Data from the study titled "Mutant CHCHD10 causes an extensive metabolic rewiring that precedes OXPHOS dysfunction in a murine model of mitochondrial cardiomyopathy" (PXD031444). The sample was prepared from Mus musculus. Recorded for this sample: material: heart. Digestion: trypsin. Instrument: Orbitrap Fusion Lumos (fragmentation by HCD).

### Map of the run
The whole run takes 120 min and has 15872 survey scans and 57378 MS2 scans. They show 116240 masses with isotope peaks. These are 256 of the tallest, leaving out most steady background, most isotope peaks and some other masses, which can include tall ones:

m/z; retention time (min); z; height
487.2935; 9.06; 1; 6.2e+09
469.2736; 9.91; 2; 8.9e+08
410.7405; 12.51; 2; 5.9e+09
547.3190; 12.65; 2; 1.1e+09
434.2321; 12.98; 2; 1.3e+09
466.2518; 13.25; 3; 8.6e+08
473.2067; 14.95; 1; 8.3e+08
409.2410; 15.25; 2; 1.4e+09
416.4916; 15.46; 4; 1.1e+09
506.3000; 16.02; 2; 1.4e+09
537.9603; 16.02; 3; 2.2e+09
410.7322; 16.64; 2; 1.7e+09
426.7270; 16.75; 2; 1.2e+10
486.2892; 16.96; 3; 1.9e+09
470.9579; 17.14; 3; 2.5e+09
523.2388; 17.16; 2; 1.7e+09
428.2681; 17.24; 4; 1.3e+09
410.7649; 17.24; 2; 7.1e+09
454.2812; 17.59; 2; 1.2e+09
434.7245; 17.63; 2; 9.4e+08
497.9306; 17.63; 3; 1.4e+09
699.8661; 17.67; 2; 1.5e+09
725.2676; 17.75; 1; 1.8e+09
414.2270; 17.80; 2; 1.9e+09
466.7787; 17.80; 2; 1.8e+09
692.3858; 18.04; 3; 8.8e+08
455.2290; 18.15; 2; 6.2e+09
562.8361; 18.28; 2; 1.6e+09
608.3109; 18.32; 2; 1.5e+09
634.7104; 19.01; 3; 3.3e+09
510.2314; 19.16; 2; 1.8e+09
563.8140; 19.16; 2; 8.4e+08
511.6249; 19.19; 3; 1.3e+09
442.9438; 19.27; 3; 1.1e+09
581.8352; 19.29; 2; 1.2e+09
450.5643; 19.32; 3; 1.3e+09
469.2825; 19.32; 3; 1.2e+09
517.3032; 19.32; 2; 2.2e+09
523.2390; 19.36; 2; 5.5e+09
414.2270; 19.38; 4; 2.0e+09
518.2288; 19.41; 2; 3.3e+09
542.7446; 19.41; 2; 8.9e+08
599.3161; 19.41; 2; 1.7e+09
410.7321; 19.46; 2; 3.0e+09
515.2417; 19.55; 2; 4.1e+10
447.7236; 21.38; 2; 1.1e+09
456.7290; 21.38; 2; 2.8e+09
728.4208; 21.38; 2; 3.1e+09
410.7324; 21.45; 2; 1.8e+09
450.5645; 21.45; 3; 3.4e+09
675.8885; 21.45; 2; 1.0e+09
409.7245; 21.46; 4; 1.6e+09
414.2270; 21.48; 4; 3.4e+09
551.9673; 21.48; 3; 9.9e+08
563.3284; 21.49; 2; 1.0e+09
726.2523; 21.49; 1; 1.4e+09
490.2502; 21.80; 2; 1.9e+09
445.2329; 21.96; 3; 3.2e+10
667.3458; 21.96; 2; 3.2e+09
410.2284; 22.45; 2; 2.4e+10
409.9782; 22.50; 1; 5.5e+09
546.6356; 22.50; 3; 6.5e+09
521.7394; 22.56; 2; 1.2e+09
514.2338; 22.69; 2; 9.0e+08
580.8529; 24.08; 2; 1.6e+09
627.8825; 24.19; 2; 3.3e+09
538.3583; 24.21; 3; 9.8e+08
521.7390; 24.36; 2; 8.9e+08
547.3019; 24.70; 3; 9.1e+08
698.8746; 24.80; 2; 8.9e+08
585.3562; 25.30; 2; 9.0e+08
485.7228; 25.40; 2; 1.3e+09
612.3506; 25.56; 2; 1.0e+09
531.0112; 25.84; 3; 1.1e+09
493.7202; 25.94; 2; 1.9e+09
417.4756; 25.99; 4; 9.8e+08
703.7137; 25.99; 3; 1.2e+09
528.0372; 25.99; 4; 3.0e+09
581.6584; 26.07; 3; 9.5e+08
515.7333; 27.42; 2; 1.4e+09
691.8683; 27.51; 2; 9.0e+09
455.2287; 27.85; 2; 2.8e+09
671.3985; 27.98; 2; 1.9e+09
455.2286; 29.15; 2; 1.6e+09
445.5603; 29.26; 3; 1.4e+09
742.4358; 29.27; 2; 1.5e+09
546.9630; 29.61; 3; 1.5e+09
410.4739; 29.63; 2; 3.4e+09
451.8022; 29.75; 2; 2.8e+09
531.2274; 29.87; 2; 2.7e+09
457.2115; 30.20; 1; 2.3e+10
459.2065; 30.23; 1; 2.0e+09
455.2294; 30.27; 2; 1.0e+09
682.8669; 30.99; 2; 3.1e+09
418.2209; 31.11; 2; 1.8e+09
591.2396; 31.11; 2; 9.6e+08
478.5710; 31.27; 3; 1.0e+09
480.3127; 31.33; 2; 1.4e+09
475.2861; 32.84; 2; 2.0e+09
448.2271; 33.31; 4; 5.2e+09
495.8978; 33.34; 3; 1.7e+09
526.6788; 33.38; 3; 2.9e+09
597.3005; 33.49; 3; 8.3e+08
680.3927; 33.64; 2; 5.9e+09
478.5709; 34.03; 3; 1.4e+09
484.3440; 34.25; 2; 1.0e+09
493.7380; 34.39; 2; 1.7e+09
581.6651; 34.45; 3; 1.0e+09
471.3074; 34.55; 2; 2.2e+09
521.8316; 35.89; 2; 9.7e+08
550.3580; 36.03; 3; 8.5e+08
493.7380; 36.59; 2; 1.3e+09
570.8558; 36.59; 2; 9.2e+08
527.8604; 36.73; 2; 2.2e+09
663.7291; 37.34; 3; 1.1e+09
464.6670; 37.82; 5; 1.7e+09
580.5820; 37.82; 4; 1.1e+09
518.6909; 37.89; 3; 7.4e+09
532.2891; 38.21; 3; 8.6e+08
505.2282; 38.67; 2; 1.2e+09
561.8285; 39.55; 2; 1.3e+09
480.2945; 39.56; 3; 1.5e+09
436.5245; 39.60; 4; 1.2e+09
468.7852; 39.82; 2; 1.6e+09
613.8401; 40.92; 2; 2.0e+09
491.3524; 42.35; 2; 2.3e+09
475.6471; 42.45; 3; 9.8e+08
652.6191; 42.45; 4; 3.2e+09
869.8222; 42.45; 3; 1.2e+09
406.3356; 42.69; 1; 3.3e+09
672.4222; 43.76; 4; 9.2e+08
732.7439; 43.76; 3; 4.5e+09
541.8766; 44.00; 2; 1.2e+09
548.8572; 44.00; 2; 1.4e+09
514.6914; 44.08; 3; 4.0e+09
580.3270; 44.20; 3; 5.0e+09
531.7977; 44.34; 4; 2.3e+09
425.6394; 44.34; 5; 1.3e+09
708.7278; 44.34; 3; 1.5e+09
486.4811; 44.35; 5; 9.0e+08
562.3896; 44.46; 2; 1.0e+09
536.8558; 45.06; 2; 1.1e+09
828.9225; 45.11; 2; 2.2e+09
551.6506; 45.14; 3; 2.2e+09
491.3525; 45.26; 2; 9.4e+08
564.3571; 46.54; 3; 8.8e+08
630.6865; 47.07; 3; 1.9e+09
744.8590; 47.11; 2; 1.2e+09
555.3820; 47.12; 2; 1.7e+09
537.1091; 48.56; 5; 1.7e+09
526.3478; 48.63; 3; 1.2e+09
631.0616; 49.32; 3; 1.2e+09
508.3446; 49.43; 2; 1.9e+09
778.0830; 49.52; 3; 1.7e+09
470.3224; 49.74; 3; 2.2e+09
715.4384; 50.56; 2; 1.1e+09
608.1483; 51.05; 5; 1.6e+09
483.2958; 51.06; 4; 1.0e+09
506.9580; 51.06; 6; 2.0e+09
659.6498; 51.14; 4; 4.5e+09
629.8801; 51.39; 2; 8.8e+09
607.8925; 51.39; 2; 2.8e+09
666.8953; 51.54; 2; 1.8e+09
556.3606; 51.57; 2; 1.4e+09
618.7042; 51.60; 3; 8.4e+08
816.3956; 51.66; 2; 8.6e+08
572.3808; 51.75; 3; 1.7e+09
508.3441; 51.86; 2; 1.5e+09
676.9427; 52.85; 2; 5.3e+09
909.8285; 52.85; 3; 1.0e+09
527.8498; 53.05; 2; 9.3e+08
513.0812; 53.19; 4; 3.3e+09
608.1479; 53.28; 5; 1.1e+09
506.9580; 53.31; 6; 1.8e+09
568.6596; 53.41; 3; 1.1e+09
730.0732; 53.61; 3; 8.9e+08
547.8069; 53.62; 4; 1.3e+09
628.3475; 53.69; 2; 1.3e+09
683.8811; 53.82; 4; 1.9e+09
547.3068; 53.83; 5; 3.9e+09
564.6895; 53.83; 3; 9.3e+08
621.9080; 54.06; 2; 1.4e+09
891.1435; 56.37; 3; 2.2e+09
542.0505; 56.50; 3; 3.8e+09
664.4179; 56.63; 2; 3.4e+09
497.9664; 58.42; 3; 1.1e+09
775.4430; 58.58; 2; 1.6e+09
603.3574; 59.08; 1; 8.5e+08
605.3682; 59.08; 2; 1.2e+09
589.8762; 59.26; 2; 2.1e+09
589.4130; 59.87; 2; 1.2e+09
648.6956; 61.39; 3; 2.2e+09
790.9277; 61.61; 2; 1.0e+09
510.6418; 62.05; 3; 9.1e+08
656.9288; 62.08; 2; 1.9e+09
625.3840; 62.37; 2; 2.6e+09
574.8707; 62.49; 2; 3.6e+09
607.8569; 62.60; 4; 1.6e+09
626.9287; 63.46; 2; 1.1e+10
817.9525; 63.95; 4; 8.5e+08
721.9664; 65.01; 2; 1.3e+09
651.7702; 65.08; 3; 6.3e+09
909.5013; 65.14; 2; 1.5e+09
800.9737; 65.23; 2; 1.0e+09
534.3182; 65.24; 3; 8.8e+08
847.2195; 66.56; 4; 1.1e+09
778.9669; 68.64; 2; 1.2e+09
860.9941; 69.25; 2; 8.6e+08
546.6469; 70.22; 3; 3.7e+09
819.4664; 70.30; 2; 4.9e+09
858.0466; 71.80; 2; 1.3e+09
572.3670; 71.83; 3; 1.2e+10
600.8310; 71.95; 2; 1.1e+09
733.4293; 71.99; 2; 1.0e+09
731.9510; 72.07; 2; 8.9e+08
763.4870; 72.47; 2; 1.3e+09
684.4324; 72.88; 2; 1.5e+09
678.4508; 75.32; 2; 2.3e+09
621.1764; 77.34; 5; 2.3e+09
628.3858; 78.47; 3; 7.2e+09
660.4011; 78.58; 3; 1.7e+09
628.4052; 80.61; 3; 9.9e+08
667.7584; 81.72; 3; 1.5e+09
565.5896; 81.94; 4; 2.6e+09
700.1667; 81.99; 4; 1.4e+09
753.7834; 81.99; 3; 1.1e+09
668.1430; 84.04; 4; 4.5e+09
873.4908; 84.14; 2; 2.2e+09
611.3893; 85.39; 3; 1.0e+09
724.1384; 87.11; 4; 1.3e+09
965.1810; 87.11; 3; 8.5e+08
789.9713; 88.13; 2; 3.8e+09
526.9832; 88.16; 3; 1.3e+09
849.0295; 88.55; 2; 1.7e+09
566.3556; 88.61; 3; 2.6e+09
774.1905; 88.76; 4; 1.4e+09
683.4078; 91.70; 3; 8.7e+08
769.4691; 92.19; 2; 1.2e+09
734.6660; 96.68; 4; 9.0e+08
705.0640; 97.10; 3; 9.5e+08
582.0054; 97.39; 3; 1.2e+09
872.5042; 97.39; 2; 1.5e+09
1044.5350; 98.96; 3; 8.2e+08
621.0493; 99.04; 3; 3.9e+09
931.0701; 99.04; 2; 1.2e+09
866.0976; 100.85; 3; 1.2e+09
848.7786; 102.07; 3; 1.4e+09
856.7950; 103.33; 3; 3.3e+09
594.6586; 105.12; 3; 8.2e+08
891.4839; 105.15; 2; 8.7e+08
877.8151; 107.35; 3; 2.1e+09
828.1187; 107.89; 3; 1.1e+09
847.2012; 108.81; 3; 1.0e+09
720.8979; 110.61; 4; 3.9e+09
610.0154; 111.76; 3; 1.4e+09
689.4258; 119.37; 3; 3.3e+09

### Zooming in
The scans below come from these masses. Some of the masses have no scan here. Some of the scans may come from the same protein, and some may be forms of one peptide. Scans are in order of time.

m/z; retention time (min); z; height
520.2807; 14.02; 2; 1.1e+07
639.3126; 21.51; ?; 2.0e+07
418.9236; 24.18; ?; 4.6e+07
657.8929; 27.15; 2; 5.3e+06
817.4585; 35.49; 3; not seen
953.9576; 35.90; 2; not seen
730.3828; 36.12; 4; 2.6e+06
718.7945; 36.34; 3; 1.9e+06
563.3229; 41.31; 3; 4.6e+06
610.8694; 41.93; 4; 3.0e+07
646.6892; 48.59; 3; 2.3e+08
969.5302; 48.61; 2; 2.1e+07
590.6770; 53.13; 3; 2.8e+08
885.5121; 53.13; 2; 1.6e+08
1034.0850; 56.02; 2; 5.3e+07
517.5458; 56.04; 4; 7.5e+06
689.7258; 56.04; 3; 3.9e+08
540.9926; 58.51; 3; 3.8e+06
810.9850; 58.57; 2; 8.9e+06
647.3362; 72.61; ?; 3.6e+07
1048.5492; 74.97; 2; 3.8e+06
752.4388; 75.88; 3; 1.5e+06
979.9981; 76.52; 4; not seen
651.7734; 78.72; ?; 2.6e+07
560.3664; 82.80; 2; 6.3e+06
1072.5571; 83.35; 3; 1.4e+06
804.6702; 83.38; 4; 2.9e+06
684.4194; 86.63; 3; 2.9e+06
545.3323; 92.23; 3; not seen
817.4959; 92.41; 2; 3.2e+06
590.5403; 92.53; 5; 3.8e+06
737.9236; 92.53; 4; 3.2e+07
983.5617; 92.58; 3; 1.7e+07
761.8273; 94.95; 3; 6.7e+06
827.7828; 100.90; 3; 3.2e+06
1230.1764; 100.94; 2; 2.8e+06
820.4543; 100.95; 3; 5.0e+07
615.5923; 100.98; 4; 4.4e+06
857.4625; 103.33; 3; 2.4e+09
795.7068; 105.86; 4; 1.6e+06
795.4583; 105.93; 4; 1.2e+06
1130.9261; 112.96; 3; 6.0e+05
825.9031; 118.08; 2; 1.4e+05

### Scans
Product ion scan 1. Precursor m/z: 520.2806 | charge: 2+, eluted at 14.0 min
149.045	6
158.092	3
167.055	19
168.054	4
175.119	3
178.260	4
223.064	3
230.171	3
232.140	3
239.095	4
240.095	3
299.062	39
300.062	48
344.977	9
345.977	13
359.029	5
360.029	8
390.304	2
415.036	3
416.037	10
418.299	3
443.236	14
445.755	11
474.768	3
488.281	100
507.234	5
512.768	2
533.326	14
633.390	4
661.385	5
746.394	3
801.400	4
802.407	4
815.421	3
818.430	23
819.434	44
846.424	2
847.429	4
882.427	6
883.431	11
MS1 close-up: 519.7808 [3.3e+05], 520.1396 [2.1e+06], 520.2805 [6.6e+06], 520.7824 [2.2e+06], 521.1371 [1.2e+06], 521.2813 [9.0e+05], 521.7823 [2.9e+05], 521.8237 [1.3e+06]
Call: (tmtpro)-LDM(ox)GAGR (low, 55%) / (tmtpro)-IDGMGSR (very low, 10%) / other (very low, 35%)
The fragments do not clearly separate these candidates.
Protein: Anion exchange protein 4 (Slc4a9, A0A494BA31), if the peptide is right
Interpreted peaks (best match): 158.092 y1-NH3, 175.119 y1, 232.140 y2, 390.304 a1, 418.299 b1, 443.236 y5-CH4SO, 488.281 precursor-CH4SO^2, 507.234 y5, 533.326 b2, 847.429 b6-H2O

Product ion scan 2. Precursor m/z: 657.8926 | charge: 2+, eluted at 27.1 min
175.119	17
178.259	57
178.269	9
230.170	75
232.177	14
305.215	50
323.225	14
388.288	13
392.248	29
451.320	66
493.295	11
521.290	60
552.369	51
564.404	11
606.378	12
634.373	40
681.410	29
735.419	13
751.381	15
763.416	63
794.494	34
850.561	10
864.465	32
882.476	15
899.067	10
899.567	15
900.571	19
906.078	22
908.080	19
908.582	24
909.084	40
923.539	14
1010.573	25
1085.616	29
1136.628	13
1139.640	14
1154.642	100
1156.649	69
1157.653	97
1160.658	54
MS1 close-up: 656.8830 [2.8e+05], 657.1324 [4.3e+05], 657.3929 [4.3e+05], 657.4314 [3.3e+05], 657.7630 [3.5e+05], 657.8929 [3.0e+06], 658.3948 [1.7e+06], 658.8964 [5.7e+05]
Call: RHGLGIETK(tmtpro) (high, 95%)
Protein: Junctophilin-2 (Jph2, Q9ET78)
Interpreted peaks: 305.215 tag ion, 451.320 y1, 493.295 a5, 521.290 b5, 552.369 y2, 606.378 a6, 634.373 b6, 681.410 y3, 763.416 b7, 794.494 y4, 864.465 b8

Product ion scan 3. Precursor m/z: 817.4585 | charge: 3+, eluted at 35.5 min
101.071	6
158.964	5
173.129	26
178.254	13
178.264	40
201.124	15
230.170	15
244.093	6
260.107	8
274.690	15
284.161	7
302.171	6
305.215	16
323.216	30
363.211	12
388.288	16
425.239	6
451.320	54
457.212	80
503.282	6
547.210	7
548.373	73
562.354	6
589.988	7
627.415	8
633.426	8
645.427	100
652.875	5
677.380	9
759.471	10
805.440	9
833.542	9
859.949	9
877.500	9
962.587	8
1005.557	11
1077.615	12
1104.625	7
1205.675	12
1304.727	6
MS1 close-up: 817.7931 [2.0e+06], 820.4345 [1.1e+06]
Call: TVTVK(tmtpro)EDQVMQQNPPK(tmtpro) (very high, 99%)
Protein: Myosin-7 (Myh7, Q91Z83)
Interpreted peaks: 101.071 imm Q, 173.129 a2, 201.124 b2, 244.093 internal DQ, 260.107 internal MQ, 274.690 y2^2, 284.161 b3-H2O, 302.171 b3, 305.215 tag ion, 323.216 y3^2, 451.320 y1, 548.373 y2, 562.354 internal K(tmtpro)E, 627.415 y3-H2O, 633.426 internal TVK(tmtpro), 645.427 y3, 652.875 b9^2, 677.380 internal K(tmtpro)ED, 759.471 y4, 805.440 internal K(tmtpro)EDQ, 833.542 b5, 962.587 b6, 1077.615 b7, 1205.675 b8

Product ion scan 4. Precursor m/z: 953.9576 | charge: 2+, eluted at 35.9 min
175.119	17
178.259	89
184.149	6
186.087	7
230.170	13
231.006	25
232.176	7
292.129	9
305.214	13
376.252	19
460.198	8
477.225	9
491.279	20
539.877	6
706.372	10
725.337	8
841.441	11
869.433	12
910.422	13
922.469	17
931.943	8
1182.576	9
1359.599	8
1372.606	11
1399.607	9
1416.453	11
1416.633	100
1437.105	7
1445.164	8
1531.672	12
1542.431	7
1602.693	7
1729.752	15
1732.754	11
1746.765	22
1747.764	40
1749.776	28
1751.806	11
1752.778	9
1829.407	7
Call: (tmtpro)-ADGGTYQGQFTNGMR (very high, 99%)
Protein: Junctophilin-2 (Jph2, Q9ET78)
Interpreted peaks: 175.119 y1, 305.214 tag ion, 376.252 b1, 460.198 y4-NH3, 477.225 y4, 491.279 b2, 706.372 b5, 725.337 y6, 841.441 a6, 869.433 b6, 910.422 y8, 1182.576 b9, 1359.599 y12, 1399.607 y13-NH3, 1416.633 y13, 1531.672 y14

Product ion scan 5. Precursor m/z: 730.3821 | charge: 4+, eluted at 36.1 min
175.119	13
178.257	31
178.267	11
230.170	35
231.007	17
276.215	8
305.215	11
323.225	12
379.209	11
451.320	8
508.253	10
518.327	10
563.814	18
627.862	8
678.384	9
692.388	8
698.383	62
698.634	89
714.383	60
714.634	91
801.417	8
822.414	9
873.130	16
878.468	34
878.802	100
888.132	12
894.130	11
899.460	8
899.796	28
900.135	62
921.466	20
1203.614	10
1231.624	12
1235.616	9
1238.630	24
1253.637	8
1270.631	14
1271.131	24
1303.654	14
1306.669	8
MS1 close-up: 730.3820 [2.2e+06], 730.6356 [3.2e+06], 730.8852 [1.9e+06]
Call: (tmtpro)-SAETEK(tmtpro)EM(ox)ATM(ox)K(tmtpro)EEFGR (high, 90%)
Protein: Myosin-7 (Myh7, Q91Z83)
Interpreted peaks: 175.119 y1, 305.215 tag ion, 379.209 y3, 508.253 y4, 627.862 b6^2, 692.388 b7^2, 714.383 precursor-CH4SO^4, 714.634 precursor-CH4SO^4+i, 801.417 b9^2, 822.414 b5

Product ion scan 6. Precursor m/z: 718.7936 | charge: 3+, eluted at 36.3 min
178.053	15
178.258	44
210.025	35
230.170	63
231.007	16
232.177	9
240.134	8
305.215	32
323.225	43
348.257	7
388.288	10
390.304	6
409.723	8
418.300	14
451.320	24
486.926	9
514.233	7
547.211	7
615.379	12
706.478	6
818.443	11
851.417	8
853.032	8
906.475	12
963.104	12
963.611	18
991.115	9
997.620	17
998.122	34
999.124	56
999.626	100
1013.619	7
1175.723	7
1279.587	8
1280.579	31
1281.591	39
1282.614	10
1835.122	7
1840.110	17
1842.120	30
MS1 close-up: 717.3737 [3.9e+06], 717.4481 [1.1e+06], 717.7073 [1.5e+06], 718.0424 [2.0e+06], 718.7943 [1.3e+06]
Call: (tmtpro)-LK(tmtpro)EK(tmtpro)YEK(tmtpro) (high, 90%)
Protein: High mobility group protein B1 (Hmgb1, P63158) (or a close relative)
Interpreted peaks: 305.215 tag ion, 390.304 a1, 418.300 b1, 451.320 y1, 706.478 b4^2, 1175.723 y4

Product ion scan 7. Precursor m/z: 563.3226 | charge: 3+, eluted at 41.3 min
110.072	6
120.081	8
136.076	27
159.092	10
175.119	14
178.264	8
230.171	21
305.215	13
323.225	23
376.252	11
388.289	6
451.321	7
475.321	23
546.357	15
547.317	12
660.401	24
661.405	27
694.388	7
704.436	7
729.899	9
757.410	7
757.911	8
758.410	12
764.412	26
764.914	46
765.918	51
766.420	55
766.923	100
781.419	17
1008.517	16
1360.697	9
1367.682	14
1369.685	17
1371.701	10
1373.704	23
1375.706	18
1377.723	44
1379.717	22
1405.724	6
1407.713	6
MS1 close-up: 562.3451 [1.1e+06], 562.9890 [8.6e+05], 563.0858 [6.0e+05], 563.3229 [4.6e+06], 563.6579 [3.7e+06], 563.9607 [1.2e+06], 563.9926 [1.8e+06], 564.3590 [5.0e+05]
Call: (tmtpro)-GANFSWNK(tmtpro)R (moderate, 70%) / other (very low, 30%)
Protein: NADH dehydrogenase [ubiquinone] iron-sulfur protein 4, mitochondrial (Ndufs4, Q9CXZ1), if the peptide is right
Interpreted peaks: 120.081 imm F, 159.092 imm W, 175.119 y1, 305.215 tag ion, 547.317 b3, 694.388 b4, 704.436 y3-NH3, 781.419 b5

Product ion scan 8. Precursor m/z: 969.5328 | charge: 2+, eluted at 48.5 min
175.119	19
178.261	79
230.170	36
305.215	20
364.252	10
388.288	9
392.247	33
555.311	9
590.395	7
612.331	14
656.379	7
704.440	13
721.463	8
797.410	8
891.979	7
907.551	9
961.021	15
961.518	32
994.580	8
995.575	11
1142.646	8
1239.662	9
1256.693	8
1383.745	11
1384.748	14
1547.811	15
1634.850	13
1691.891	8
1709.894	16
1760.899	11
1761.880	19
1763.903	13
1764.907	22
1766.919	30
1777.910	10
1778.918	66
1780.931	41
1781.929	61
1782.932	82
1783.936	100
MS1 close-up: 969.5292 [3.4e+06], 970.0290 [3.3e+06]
Call: (tmtpro)-SYGANFSWNK(tmtpro)R (very high, 99%)
Protein: NADH dehydrogenase [ubiquinone] iron-sulfur protein 4, mitochondrial (Ndufs4, Q9CXZ1)
Interpreted peaks: 175.119 y1, 305.215 tag ion, 364.252 a1, 392.247 b1, 555.311 b2, 590.395 y2-NH3, 612.331 b3, 704.440 y3-NH3, 721.463 y3, 797.410 b5, 907.551 y4, 961.021 precursor-NH3^2, 961.518 precursor-NH3^2+i, 994.580 y5, 1383.745 y9, 1384.748 y9+i

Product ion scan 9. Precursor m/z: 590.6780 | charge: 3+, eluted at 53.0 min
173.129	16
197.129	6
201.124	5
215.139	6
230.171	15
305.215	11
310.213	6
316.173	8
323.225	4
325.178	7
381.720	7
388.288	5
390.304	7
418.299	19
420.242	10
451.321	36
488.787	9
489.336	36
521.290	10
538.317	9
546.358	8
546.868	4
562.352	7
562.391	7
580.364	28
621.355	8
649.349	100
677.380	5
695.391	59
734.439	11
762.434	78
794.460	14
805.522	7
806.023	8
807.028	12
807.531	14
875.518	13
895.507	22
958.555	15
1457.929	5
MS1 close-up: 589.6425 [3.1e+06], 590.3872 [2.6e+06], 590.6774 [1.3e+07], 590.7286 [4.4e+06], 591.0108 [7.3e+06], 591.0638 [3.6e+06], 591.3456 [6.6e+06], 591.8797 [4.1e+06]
Call: (tmtpro)-DTQLITVDEK(tmtpro) (very high, 99%)
Protein: NADH dehydrogenase [ubiquinone] iron-sulfur protein 4, mitochondrial (Ndufs4, Q9CXZ1)
Interpreted peaks: 173.129 internal TV-CO, 197.129 internal IT-H2O, 201.124 internal TV, 215.139 internal IT, 305.215 tag ion, 420.242 b1, 451.321 y1, 521.290 b2, 562.352 y2-H2O, 580.364 y2, 621.355 a3, 649.349 b3, 677.380 y3-H2O, 695.391 y3, 734.439 a4, 762.434 b4, 794.460 y4, 875.518 b5, 895.507 y5, 958.555 b6-H2O

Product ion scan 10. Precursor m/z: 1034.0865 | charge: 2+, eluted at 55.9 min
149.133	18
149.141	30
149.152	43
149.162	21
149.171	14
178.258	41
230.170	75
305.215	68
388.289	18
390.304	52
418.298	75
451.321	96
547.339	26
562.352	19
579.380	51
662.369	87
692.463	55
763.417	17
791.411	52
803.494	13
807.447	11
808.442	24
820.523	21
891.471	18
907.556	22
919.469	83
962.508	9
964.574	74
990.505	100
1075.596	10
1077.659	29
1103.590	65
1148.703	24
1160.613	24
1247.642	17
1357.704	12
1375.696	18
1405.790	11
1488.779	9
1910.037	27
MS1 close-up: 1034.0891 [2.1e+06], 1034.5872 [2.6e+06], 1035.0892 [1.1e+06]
Call: (tmtpro)-IEDEQALGSQLQK(tmtpro) (very high, 99%)
Protein: Myosin-7 (Myh7, Q91Z83)
Interpreted peaks: 305.215 tag ion, 390.304 a1, 418.298 b1, 451.321 y1, 547.339 b2, 562.352 y2-NH3, 579.380 y2, 662.369 b3, 692.463 y3, 763.417 a4, 791.411 b4, 803.494 y4-NH3, 820.523 y4, 891.471 a5, 907.556 y5, 919.469 b5, 962.508 a6, 964.574 y6, 990.505 b6, 1075.596 a7, 1077.659 y7, 1103.590 b7, 1148.703 y8, 1160.613 b8, 1247.642 b9, 1357.704 b10-H2O, 1375.696 b10, 1405.790 y10, 1488.779 b11

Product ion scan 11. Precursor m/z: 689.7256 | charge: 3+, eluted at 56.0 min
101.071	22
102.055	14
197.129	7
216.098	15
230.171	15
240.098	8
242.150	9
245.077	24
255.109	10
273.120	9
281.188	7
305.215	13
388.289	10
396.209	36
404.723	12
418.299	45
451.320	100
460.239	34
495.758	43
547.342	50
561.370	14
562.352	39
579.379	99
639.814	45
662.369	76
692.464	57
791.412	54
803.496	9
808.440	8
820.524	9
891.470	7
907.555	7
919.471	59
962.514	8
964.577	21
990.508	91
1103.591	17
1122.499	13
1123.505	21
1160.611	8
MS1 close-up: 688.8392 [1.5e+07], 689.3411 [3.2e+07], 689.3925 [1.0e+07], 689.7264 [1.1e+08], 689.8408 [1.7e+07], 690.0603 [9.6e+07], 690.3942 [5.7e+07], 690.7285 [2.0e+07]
The same neutral mass as scan 10, at another charge and at about the same time. The peaks in common include that scan's b7, b8, y1, y2, y3, y4, y5 and y6.
Call: (tmtpro)-IEDEQALGSQLQK(tmtpro) (very high, 99%)
Protein: Myosin-7 (Myh7, Q91Z83)
Interpreted peaks: 101.071 imm Q, 102.055 imm E, 216.098 internal SQ, 242.150 internal QL, 245.077 internal ED, 255.109 internal GSQ-H2O, 273.120 internal GSQ, 305.215 tag ion, 418.299 b1, 451.320 y1, 547.342 b2, 561.370 y2-H2O, 562.352 y2-NH3, 579.379 y2, 662.369 b3, 692.464 y3, 791.412 b4, 803.496 y4-NH3, 820.524 y4, 891.470 a5, 907.555 y5, 919.471 b5, 962.514 a6, 964.577 y6, 990.508 b6, 1103.591 b7, 1160.611 b8

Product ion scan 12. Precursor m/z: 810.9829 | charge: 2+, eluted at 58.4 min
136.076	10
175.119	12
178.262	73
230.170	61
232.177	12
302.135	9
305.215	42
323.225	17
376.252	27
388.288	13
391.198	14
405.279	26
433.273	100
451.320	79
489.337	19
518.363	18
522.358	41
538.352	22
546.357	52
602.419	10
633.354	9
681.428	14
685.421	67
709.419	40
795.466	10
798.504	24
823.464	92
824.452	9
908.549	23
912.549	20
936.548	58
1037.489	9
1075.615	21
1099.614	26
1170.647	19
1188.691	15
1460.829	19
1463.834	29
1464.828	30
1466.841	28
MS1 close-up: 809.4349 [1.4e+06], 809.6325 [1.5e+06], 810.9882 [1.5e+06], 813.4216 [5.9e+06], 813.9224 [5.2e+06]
Call: (tmtpro)-QLYNIYAK(tmtpro) (very high, 99%)
Protein: ATP-dependent Clp protease proteolytic subunit, mitochondrial (Clpp, O88696)
Interpreted peaks: 136.076 imm Y, 305.215 tag ion, 391.198 internal LYN, 405.279 a1, 433.273 b1, 451.320 y1, 518.363 a2, 522.358 y2, 546.357 b2, 681.428 a3, 685.421 y3, 709.419 b3, 795.466 a4, 798.504 y4, 823.464 b4, 908.549 a5, 912.549 y5, 936.548 b5, 1075.615 y6, 1099.614 b6, 1170.647 b7, 1188.691 y7

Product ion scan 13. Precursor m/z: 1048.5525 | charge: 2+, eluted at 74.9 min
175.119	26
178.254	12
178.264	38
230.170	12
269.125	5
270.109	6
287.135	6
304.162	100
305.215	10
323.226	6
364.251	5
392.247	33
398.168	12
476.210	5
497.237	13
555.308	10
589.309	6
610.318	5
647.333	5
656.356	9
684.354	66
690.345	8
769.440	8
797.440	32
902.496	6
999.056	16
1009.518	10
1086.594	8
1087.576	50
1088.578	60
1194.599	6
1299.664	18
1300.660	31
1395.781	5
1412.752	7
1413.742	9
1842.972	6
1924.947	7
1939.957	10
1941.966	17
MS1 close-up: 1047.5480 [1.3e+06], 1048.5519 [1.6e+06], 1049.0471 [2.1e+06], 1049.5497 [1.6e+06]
Call: no reliable match

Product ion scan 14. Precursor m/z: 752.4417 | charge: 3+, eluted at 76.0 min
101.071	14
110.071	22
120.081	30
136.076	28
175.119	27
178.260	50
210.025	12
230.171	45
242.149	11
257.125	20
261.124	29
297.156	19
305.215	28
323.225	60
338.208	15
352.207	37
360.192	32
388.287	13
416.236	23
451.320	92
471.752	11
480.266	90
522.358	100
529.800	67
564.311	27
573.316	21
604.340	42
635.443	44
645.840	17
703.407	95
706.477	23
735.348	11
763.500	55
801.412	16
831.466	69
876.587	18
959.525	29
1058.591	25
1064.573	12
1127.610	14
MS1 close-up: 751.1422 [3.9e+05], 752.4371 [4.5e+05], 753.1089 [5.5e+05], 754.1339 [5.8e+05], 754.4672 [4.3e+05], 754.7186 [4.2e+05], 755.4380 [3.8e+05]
Call: (tmtpro)-GQNVQQVSYAIGALAK(tmtpro) (very high, 99%)
Protein: Myosin-7 (Myh7, Q91Z83)
Interpreted peaks: 101.071 imm Q, 136.076 imm Y, 242.149 internal AIG, 257.125 internal QQ, 305.215 tag ion, 451.320 y1, 522.358 y2, 604.340 b3, 635.443 y3, 703.407 b4, 706.477 y4, 763.500 y5, 831.466 b5, 876.587 y6, 959.525 b6, 1058.591 b7, 1127.610 b8-H2O

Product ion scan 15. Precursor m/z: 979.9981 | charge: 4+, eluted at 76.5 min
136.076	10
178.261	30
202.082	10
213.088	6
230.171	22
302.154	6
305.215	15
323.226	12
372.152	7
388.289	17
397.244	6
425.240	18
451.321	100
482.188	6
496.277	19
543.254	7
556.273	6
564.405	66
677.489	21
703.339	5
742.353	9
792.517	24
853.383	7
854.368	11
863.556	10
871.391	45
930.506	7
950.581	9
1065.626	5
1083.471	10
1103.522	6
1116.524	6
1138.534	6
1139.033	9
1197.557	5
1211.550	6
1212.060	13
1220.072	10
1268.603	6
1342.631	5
Call: QREEQAEPDGTEEADK(tmtpro)SAYLMGLNSADLLK(tmtpro) (high, 90%)
Protein: Myosin-7 (Myh7, Q91Z83)
Interpreted peaks: 136.076 imm Y, 202.082 internal NS, 213.088 internal PD, 302.154 internal LMG, 305.215 tag ion, 451.321 y1, 543.254 b4, 564.405 y2, 677.489 y3, 742.353 b6, 792.517 y4, 853.383 b7-H2O, 854.368 b7-NH3, 863.556 y5, 871.391 b7, 950.581 y6, 1083.471 b9, 1138.534 b18^2, 1139.033 b18^2+i, 1211.550 b19-NH3^2, 1212.060 b19-NH3^2+i, 1220.072 b19^2

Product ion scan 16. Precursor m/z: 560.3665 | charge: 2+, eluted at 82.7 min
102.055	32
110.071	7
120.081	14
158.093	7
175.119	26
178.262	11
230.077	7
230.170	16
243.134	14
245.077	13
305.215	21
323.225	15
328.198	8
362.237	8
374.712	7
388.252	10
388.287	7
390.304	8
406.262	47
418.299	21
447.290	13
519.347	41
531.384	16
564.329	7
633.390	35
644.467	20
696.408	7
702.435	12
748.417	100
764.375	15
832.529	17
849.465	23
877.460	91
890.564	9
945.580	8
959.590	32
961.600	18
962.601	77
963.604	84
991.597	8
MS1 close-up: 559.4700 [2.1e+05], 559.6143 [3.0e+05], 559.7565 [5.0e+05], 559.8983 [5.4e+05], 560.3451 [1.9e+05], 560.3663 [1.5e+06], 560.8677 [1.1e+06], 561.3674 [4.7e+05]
Call: (tmtpro)-ILLMGLR (high, 90%)
Protein: Ras-related GTP-binding protein D (Rragd, Q7TT45) (or a close relative)
Interpreted peaks: 158.093 y1-NH3, 175.119 y1, 305.215 tag ion, 328.198 y3-NH3, 390.304 a1, 418.299 b1, 531.384 b2, 644.467 b3, 702.435 y6, 832.529 b5

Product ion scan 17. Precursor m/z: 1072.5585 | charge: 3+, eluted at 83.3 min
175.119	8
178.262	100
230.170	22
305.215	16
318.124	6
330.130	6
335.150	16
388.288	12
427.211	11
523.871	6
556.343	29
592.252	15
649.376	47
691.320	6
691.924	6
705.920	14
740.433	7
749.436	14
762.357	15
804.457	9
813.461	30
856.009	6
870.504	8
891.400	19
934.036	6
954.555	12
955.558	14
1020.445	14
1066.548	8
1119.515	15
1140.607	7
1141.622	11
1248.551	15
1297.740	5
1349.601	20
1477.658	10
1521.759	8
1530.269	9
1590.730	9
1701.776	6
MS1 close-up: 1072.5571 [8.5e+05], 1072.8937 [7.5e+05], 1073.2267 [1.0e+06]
Call: (tmtpro)-KK(tmtpro)MDADLSQLQTEVEEAVQEC(cam)R (high, 85%) / K(tmtpro)K(tmtpro)MDADLSQLQTEVEEAVQEC(cam)R (very low, 10%)
The doubt is over which residue is modified.
Protein: Myosin-7 (Myh7, Q91Z83)
Interpreted peaks (best match): 175.119 y1, 305.215 tag ion, 318.124 y2-NH3, 330.130 internal EEA, 335.150 y2, 556.343 b4^2, 592.252 y4, 649.376 b6^2, 691.320 y5, 705.920 b7^2, 740.433 b8-H2O^2, 749.436 b8^2, 762.357 y6, 804.457 b9-H2O^2, 813.461 b9^2, 891.400 y7, 934.036 b11^2, 1020.445 y8, 1066.548 precursor-H2O^3, 1119.515 y9, 1248.551 y10, 1297.740 b6, 1349.601 y11, 1477.658 y12, 1590.730 y13, 1701.776 y14-NH3

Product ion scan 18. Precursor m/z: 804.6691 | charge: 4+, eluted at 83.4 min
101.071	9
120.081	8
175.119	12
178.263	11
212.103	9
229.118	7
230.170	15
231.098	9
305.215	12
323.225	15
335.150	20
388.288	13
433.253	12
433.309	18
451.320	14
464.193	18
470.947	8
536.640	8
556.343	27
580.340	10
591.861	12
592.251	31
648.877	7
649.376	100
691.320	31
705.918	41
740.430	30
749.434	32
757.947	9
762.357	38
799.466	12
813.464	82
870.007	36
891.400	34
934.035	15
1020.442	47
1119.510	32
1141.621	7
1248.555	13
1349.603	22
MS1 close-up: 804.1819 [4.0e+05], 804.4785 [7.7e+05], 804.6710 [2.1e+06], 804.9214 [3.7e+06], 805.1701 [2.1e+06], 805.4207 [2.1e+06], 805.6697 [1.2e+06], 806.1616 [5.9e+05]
Same neutral mass as scan 17, in a different charge state and at about the same time. The peaks in common include scan 17's y4, y5, y6, y7, y8, y9, y10 and y11.
Call: (tmtpro)-KK(tmtpro)MDADLSQLQTEVEEAVQEC(cam)R (high, 85%) / K(tmtpro)K(tmtpro)MDADLSQLQTEVEEAVQEC(cam)R (very low, 15%)
The doubt is over which residue is modified.
Protein: Myosin-7 (Myh7, Q91Z83)
Interpreted peaks (best match): 101.071 imm Q, 175.119 y1, 229.118 internal DL, 231.098 internal TE, 305.215 tag ion, 335.150 y2, 433.253 b6^3, 433.309 b1, 464.193 y3, 470.947 b7^3, 556.343 b4^2, 580.340 b10^3, 591.861 b5^2, 592.251 y4, 649.376 b6^2, 691.320 y5, 705.918 b7^2, 740.430 b8-H2O^2, 749.434 b8^2, 762.357 y6, 813.464 b9^2, 870.007 b10^2, 891.400 y7, 934.035 b11^2, 1020.442 y8, 1119.510 y9, 1248.555 y10, 1349.603 y11

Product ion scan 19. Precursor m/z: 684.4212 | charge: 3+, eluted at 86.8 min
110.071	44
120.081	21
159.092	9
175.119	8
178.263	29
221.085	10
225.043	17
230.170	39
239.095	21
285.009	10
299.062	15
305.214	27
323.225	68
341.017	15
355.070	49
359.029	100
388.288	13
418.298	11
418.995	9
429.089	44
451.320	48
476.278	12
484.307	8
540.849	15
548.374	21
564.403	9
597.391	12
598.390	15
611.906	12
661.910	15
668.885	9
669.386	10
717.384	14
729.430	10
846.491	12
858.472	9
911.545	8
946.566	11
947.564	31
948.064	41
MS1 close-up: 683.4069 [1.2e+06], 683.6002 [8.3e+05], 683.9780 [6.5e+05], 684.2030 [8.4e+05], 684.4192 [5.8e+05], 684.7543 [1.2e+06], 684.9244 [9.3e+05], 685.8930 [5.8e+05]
Call: (tmtpro)-K(tmtpro)ETLLEMFK(tmtpro) (very high, 99%)
Protein: Threonine--tRNA ligase 1, cytoplasmic (Tars1, Q9D0R2)
Interpreted peaks: 120.081 imm F, 305.214 tag ion, 451.320 y1, 484.307 b3^2, 540.849 b4^2, 597.391 b5^2, 598.390 y2, 661.910 b6^2, 729.430 y3, 858.472 y4

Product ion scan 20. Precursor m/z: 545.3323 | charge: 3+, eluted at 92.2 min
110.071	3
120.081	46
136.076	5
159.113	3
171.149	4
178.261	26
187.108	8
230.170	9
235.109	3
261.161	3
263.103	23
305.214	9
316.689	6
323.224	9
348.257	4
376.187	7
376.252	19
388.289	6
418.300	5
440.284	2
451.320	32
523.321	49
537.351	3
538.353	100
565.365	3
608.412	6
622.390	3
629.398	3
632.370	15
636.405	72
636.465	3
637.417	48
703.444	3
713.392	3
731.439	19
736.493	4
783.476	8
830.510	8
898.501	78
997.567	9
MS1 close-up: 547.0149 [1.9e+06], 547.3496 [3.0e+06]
Call: (tmtpro)-AFLFDVVSK(tmtpro) (very high, 99%)
Protein: Ras-related GTP-binding protein D (Rragd, Q7TT45) (or a close relative)
Interpreted peaks: 120.081 imm F, 159.113 internal VS-CO, 187.108 internal VS, 235.109 internal FD-CO, 261.161 internal FL, 263.103 internal FD, 305.214 tag ion, 348.257 a1, 376.187 internal LFD, 376.252 b1, 451.320 y1, 523.321 b2, 538.353 y2, 608.412 a3, 636.405 b3, 637.417 y3, 736.493 y4, 783.476 b4, 898.501 b5, 997.567 b6

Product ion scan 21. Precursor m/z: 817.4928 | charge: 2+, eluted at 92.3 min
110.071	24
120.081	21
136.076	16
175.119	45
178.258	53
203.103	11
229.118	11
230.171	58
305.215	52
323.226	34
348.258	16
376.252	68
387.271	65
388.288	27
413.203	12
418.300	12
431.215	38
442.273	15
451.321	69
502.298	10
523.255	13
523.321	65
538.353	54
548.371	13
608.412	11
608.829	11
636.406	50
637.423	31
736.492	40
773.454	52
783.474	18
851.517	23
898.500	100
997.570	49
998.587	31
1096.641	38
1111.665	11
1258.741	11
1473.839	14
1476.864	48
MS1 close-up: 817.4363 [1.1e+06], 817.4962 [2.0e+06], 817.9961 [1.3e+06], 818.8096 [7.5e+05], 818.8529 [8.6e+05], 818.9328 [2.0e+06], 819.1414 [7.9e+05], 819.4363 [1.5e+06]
The same neutral mass as scan 20, in a different charge state and at about the same time. Shared peaks include scan 20's b3, b4, b5, b6, y1, y2, y3 and y4.
Call: (tmtpro)-AFLFDVVSK(tmtpro) (very high, 99%)
Protein: Ras-related GTP-binding protein D (Rragd, Q7TT45) (or a close relative)
Interpreted peaks: 120.081 imm F, 305.215 tag ion, 348.258 a1, 376.252 b1, 451.321 y1, 523.255 internal FLFD, 523.321 b2, 538.353 y2, 608.412 a3, 636.406 b3, 637.423 y3, 736.492 y4, 783.474 b4, 851.517 y5, 898.500 b5, 997.570 b6, 998.587 y6, 1096.641 b7, 1111.665 y7, 1258.741 y8

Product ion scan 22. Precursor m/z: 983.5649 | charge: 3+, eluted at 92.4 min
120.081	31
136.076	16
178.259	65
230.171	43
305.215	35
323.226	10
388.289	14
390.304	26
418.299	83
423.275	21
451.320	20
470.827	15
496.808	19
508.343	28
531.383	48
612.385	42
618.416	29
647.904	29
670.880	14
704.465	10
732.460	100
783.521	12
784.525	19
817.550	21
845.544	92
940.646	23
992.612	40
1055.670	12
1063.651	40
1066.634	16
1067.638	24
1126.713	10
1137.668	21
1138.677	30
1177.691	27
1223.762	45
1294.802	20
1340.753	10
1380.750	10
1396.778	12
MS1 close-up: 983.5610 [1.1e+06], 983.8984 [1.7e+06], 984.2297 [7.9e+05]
Call: (tmtpro)-LLSNLFANYAGADAPADK(tmtpro)GK(tmtpro) (very high, 99%)
Protein: Myosin-7 (Myh7, Q91Z83)
Interpreted peaks: 120.081 imm F, 136.076 imm Y, 305.215 tag ion, 390.304 a1, 418.299 b1, 451.320 y1, 470.827 y3^2, 508.343 y2, 531.383 b2, 612.385 y6^2, 618.416 b3, 647.904 y7^2, 704.465 a4, 732.460 b4, 817.550 a5, 845.544 b5, 940.646 y3, 992.612 b6, 1055.670 y4, 1063.651 b7, 1126.713 y5, 1177.691 b8, 1223.762 y6, 1294.802 y7, 1340.753 b9

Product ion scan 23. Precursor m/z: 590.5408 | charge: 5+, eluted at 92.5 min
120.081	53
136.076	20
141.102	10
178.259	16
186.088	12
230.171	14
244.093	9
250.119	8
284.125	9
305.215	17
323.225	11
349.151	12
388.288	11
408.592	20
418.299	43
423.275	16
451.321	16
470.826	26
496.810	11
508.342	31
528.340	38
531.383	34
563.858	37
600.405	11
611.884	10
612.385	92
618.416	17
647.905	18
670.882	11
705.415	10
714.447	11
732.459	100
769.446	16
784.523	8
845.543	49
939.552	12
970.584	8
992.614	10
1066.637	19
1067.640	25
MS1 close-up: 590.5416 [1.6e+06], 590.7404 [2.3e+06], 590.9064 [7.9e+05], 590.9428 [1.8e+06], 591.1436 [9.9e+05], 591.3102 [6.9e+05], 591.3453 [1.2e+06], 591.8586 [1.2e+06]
Same neutral mass as scan 22, at another charge and at about the same time. Shared peaks include that scan's b4, b5, b6, y1, y2, y3^2, y6^2 and y7^2.
Call: (tmtpro)-LLSNLFANYAGADAPADK(tmtpro)GK(tmtpro) (very high, 99%)
Protein: Myosin-7 (Myh7, Q91Z83)
Interpreted peaks: 120.081 imm F, 136.076 imm Y, 186.088 internal AN, 244.093 internal GAD, 284.125 internal DAP, 305.215 tag ion, 349.151 internal ANY, 408.592 y6^3, 418.299 b1, 451.321 y1, 470.826 y3^2, 508.342 y2, 528.340 y4^2, 531.383 b2, 563.858 y5^2, 600.405 b3-H2O, 612.385 y6^2, 618.416 b3, 647.905 y7^2, 705.415 y8^2, 714.447 b4-H2O, 732.459 b4, 769.446 y10^2, 845.543 b5, 992.614 b6

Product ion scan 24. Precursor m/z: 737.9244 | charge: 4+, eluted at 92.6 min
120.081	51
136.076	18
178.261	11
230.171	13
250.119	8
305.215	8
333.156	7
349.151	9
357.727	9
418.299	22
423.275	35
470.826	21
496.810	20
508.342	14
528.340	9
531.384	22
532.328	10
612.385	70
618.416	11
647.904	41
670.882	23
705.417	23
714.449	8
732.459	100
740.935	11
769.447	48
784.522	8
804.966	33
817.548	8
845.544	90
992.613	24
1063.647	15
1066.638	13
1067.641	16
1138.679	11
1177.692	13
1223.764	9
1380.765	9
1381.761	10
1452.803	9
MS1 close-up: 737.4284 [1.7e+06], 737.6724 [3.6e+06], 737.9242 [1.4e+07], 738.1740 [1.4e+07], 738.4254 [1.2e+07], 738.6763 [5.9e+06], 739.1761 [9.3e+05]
Same neutral mass as scan 23, at another charge and at about the same time. Recurring here: that scan's b6, y2, y3^2, y4^2, y6^2, y7^2, y8^2 and y10^2.
Call: (tmtpro)-LLSNLFANYAGADAPADK(tmtpro)GK(tmtpro) (very high, 99%)
Protein: Myosin-7 (Myh7, Q91Z83)
Interpreted peaks: 120.081 imm F, 136.076 imm Y, 305.215 tag ion, 333.156 internal FAN, 349.151 internal ANY, 418.299 b1, 470.826 y3^2, 508.342 y2, 528.340 y4^2, 531.384 b2, 612.385 y6^2, 618.416 b3, 647.904 y7^2, 705.417 y8^2, 714.449 b4-H2O, 732.459 b4, 740.935 y9^2, 769.447 y10^2, 804.966 y11^2, 817.548 a5, 845.544 b5, 992.613 b6, 1063.647 b7, 1177.692 b8, 1223.764 y6

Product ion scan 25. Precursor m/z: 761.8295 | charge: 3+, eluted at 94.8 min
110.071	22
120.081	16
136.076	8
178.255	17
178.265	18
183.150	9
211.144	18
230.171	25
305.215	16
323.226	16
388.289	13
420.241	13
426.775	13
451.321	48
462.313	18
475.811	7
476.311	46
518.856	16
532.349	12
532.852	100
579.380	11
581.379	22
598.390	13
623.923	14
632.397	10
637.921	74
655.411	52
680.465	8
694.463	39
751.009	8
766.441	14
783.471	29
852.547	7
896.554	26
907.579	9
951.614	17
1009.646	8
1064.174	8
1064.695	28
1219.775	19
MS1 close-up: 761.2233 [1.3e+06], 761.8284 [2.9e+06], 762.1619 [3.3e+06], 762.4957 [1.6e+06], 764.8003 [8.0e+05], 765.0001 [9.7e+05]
Call: (tmtpro)-DK(tmtpro)VIPLIIQGFK(tmtpro) (very high, 99%)
Protein: Selenide, water dikinase 1 (Sephs1, Q8BH69)
Interpreted peaks: 120.081 imm F, 183.150 internal IP-CO, 211.144 internal IP, 305.215 tag ion, 420.241 b1, 426.775 b2^2, 451.321 y1, 476.311 b3^2, 532.852 b4^2, 581.379 b5^2, 598.390 y2, 637.921 b6^2, 655.411 y3, 694.463 b7^2, 751.009 b8^2, 766.441 y4-NH3, 783.471 y4, 852.547 b2, 896.554 y5, 951.614 b3, 1009.646 y6, 1064.695 b4, 1219.775 y8

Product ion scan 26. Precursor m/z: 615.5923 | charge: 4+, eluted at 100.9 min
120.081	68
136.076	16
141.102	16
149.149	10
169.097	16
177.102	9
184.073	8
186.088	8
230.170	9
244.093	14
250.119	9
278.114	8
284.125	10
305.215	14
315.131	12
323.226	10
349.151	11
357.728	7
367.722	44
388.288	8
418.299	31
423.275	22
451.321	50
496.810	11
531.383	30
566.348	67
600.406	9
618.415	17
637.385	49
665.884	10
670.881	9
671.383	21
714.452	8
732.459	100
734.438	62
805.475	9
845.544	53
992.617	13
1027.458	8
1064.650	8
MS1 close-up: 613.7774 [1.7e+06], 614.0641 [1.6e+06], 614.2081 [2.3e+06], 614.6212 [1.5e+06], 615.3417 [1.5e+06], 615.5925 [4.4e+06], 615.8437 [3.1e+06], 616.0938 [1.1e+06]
Compared with scan 23, the neutral mass is about 489.33 Da lighter. The peaks in common include that scan's b1, b2, b3, b4, b5, b6 and y1. Moved by the same mass, divided by the ion's charge: scan 23's y6^2 to 367.722 (y4^2 here).
Call: (tmtpro)-LLSNLFANYAGADAPADK(tmtpro) (very high, 99%)
Protein: Myosin-7 (Myh7, Q91Z83)
Interpreted peaks: 120.081 imm F, 136.076 imm Y, 141.102 internal AP-CO, 169.097 internal AP, 186.088 internal AN, 244.093 internal GAD, 250.119 internal NY-CO, 278.114 internal NY, 284.125 internal DAP, 305.215 tag ion, 315.131 internal AGAD, 349.151 internal ANY, 367.722 y4^2, 418.299 b1, 451.321 y1, 531.383 b2, 566.348 y2, 600.406 b3-H2O, 618.415 b3, 637.385 y3, 714.452 b4-H2O, 732.459 b4, 734.438 y4, 805.475 y5, 845.544 b5, 992.617 b6

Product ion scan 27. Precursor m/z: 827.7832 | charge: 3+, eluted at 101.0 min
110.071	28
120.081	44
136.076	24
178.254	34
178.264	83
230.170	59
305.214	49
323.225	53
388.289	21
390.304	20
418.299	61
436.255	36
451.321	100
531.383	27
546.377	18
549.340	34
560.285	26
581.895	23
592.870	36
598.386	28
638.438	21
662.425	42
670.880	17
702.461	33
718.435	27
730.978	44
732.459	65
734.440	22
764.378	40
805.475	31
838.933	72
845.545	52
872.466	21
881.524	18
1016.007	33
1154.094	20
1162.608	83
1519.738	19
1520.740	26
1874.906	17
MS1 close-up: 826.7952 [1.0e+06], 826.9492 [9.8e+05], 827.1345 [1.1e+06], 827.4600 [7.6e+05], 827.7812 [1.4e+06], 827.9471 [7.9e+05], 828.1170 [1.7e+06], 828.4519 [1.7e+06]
Call: (tmtpro)-LLSNLFANYAGADAPADK(tmtpro) and a sodium ion in place of a proton (+21.982 Da), position not fixed by the fragments (low, 40%) / other (low, 60%)
Protein: Myosin-7 (Myh7, Q91Z83), if the peptide is right
Interpreted peaks: 120.081 imm F, 136.076 imm Y, 305.214 tag ion, 390.304 a1, 418.299 b1, 451.321 y1, 531.383 b2, 732.459 b4, 734.440 y4, 805.475 y5, 845.545 b5

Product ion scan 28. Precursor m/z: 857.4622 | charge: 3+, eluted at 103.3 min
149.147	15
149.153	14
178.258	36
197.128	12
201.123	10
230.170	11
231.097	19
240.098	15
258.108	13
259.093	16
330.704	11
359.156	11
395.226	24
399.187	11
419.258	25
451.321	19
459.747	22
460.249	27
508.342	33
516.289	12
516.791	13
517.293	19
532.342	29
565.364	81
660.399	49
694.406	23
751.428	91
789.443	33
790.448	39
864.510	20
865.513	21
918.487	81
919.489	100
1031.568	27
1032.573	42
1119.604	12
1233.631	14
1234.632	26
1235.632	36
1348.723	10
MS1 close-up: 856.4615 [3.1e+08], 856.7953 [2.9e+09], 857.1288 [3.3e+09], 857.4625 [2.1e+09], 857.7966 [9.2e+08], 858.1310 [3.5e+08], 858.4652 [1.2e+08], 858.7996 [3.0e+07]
Call: (tmtpro)-NLQEEISDLTEQLGSTGK(tmtpro) (high, 90%)
Protein: Myosin-7 (Myh7, Q91Z83)
Interpreted peaks: 359.156 internal TEQ, 419.258 b1, 451.321 y1, 508.342 y2, 532.342 b2, 660.399 b3, 789.443 b4, 918.487 b5, 1031.568 b6, 1233.631 b8

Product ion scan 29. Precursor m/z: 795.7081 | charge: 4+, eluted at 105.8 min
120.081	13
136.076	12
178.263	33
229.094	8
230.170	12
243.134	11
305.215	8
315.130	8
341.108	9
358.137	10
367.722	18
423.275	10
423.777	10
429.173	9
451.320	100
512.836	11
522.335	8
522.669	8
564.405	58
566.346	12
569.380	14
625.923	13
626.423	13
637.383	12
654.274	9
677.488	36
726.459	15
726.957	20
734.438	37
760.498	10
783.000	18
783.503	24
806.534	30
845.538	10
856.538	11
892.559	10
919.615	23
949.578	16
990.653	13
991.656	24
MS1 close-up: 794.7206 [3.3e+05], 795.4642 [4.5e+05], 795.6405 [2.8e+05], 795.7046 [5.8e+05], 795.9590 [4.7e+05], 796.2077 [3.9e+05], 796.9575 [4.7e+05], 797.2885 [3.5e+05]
Call: (tmtpro)-SSLK(tmtpro)LLSNLFANYAGADAPADK(tmtpro) selected as M+1 (high, 85%) / other (very low, 15%)
Protein: Myosin-7 (Myh7, Q91Z83)
Interpreted peaks: 120.081 imm F, 136.076 imm Y, 305.215 tag ion, 315.130 internal AGAD, 367.722 y4^2, 451.320 y1, 512.836 b4^2, 566.346 y2, 569.380 b5^2, 625.923 b6^2, 626.423 b6^2+i, 637.383 y3, 726.459 b8^2, 726.957 b8^2+i, 734.438 y4, 783.000 b9^2, 783.503 b9^2+i, 856.538 b10^2

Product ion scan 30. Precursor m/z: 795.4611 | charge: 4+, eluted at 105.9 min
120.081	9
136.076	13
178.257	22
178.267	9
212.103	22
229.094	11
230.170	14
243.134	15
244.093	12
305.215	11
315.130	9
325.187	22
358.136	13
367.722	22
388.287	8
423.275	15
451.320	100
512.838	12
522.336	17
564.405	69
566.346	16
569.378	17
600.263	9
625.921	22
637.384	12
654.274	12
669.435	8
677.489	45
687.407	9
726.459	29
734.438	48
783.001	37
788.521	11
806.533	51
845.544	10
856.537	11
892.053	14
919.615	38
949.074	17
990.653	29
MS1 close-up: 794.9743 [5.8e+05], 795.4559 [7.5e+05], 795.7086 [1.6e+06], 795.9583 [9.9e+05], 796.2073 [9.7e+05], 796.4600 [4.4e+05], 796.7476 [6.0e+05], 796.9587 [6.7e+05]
Against scan 26, this peptide measures about 719.48 Da heavier. Shared peaks include that scan's y1, y2, y3, y4 and y4^2.
Call: (tmtpro)-SSLK(tmtpro)LLSNLFANYAGADAPADK(tmtpro) (high, 90%)
Protein: Myosin-7 (Myh7, Q91Z83)
Interpreted peaks: 120.081 imm F, 136.076 imm Y, 244.093 internal GAD, 305.215 tag ion, 315.130 internal AGAD, 367.722 y4^2, 451.320 y1, 512.838 b4^2, 566.346 y2, 569.378 b5^2, 625.921 b6^2, 637.384 y3, 669.435 b7^2, 726.459 b8^2, 734.438 y4, 783.001 b9^2, 856.537 b10^2, 892.053 b11^2, 949.074 b12^2

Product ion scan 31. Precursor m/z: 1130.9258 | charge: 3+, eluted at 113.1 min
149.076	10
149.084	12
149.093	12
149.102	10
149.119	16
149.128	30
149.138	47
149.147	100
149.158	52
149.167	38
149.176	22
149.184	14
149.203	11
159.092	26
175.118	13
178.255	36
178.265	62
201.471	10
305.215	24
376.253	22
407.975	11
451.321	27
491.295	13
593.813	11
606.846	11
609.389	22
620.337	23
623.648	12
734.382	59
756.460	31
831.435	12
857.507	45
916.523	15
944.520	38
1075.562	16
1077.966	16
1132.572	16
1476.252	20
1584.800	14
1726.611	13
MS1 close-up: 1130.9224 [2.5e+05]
Call: (tmtpro)-WENPLMGWASTADPLSNM(ox)VLTFSAK(tmtpro) (high, 90%)
Protein: NADH dehydrogenase [ubiquinone] iron-sulfur protein 4, mitochondrial (Ndufs4, Q9CXZ1)
Interpreted peaks: 159.092 imm W, 305.215 tag ion, 451.321 y1, 491.295 b1, 609.389 y3, 620.337 b2, 734.382 b3, 756.460 y4, 831.435 b4, 857.507 y5, 916.523 a5, 944.520 b5, 1075.562 b6, 1132.572 b7

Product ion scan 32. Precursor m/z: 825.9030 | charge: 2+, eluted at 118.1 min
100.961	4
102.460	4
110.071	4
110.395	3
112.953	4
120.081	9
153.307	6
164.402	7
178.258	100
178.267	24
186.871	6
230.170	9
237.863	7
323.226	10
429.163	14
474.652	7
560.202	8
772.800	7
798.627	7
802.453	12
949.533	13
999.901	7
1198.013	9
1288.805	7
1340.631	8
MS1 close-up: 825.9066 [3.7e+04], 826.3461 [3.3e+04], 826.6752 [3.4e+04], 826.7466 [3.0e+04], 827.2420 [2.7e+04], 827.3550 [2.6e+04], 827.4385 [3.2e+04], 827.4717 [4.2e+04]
Call: (ac)-ADAEMAAFGAAAPFLR (high, 90%)
Protein: Myosin-7 (Myh7, Q91Z83)
Interpreted peaks: 120.081 imm F, 429.163 b4, 560.202 b5, 802.453 y8, 949.533 y9

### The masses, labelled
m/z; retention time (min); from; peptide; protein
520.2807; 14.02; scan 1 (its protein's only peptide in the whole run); (tmtpro)-LDM(ox)GAGR (uncertain); Slc4a9, if the peptide is right (rests on one peptide)
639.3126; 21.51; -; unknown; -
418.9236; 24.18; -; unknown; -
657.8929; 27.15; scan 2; RHGLGIETK(tmtpro); Jph2
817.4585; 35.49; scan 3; TVTVK(tmtpro)EDQVMQQNPPK(tmtpro); Myh7
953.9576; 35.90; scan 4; (tmtpro)-ADGGTYQGQFTNGMR; Jph2
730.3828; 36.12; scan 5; (tmtpro)-SAETEK(tmtpro)EM(ox)ATM(ox)K(tmtpro)EEFGR; Myh7
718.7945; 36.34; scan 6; (tmtpro)-LK(tmtpro)EK(tmtpro)YEK(tmtpro); Hmgb1 (or a close relative)
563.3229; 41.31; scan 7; (tmtpro)-GANFSWNK(tmtpro)R (uncertain); Ndufs4, if the peptide is right
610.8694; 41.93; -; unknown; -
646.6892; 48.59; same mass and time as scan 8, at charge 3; (tmtpro)-SYGANFSWNK(tmtpro)R; Ndufs4
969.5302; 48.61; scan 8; (tmtpro)-SYGANFSWNK(tmtpro)R; Ndufs4
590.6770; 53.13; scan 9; (tmtpro)-DTQLITVDEK(tmtpro); Ndufs4
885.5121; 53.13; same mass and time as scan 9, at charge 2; (tmtpro)-DTQLITVDEK(tmtpro); Ndufs4
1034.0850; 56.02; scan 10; (tmtpro)-IEDEQALGSQLQK(tmtpro); Myh7
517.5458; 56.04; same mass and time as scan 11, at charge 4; (tmtpro)-IEDEQALGSQLQK(tmtpro); Myh7
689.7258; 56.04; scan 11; (tmtpro)-IEDEQALGSQLQK(tmtpro); Myh7
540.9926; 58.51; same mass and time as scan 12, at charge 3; (tmtpro)-QLYNIYAK(tmtpro); Clpp
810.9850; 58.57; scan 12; (tmtpro)-QLYNIYAK(tmtpro); Clpp
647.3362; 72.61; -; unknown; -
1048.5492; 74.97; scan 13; unknown; -
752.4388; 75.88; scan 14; (tmtpro)-GQNVQQVSYAIGALAK(tmtpro); Myh7
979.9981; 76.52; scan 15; QREEQAEPDGTEEADK(tmtpro)SAYLMGLNSADLLK(tmtpro); Myh7
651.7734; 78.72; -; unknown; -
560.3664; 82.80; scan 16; (tmtpro)-ILLMGLR; Rragd (or a close relative)
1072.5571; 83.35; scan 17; (tmtpro)-KK(tmtpro)MDADLSQLQTEVEEAVQEC(cam)R (site uncertain); Myh7
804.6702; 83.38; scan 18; (tmtpro)-KK(tmtpro)MDADLSQLQTEVEEAVQEC(cam)R (site uncertain); Myh7
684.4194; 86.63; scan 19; (tmtpro)-K(tmtpro)ETLLEMFK(tmtpro); Tars1
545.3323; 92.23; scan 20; (tmtpro)-AFLFDVVSK(tmtpro); Rragd (or a close relative)
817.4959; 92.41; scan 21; (tmtpro)-AFLFDVVSK(tmtpro); Rragd (or a close relative)
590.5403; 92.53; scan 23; (tmtpro)-LLSNLFANYAGADAPADK(tmtpro)GK(tmtpro); Myh7
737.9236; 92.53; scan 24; (tmtpro)-LLSNLFANYAGADAPADK(tmtpro)GK(tmtpro); Myh7
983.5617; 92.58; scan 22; (tmtpro)-LLSNLFANYAGADAPADK(tmtpro)GK(tmtpro); Myh7
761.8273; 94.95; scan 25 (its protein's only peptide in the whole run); (tmtpro)-DK(tmtpro)VIPLIIQGFK(tmtpro); Sephs1 (rests on one peptide)
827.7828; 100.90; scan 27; (tmtpro)-LLSNLFANYAGADAPADK(tmtpro) plus a sodium ion in place of a proton (+21.982 Da), site not determined (only a guess); Myh7, if the peptide is right
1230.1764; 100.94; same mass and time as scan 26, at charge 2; (tmtpro)-LLSNLFANYAGADAPADK(tmtpro); Myh7
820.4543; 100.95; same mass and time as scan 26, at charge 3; (tmtpro)-LLSNLFANYAGADAPADK(tmtpro); Myh7
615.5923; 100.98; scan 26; (tmtpro)-LLSNLFANYAGADAPADK(tmtpro); Myh7
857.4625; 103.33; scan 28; (tmtpro)-NLQEEISDLTEQLGSTGK(tmtpro); Myh7
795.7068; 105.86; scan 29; (tmtpro)-SSLK(tmtpro)LLSNLFANYAGADAPADK(tmtpro) selected as M+1; Myh7
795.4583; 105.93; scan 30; (tmtpro)-SSLK(tmtpro)LLSNLFANYAGADAPADK(tmtpro); Myh7
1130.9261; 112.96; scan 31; (tmtpro)-WENPLMGWASTADPLSNM(ox)VLTFSAK(tmtpro); Ndufs4
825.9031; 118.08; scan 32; (ac)-ADAEMAAFGAAAPFLR; Myh7

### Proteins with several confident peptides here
- Scans 2 and 4: 2 peptides of Junctophilin-2 (Jph2, Q9ET78). These scans cover residues 69-77 and 124-138 of its 696 residues.
- Scans 3, 5, 10, 11, 14, 15, 17, 18, 22, 23, 24, 26, 28, 29, 30 and 32: 11 peptides of Myosin-7 (Myh7, Q91Z83). These scans cover residues 2-17, 68-83, 368-397, 414-429, 612-635, 842-858, 1094-1106, 1504-1521 and 1728-1749 of its 1935 residues. Scan 27 may belong here too.
- Scans 8, 9 and 31: 3 peptides of NADH dehydrogenase [ubiquinone] iron-sulfur protein 4, mitochondrial (Ndufs4, Q9CXZ1). These scans cover residues 49-58, 107-131 and 159-169 of its 175 residues. Scan 7 may belong here too.
- Scans 16, 20 and 21: 2 peptides of Ras-related GTP-binding protein D (Rragd, Q7TT45). These scans cover residues 114-120 and 309-317 of its 449 residues. Each could also come from a close relative.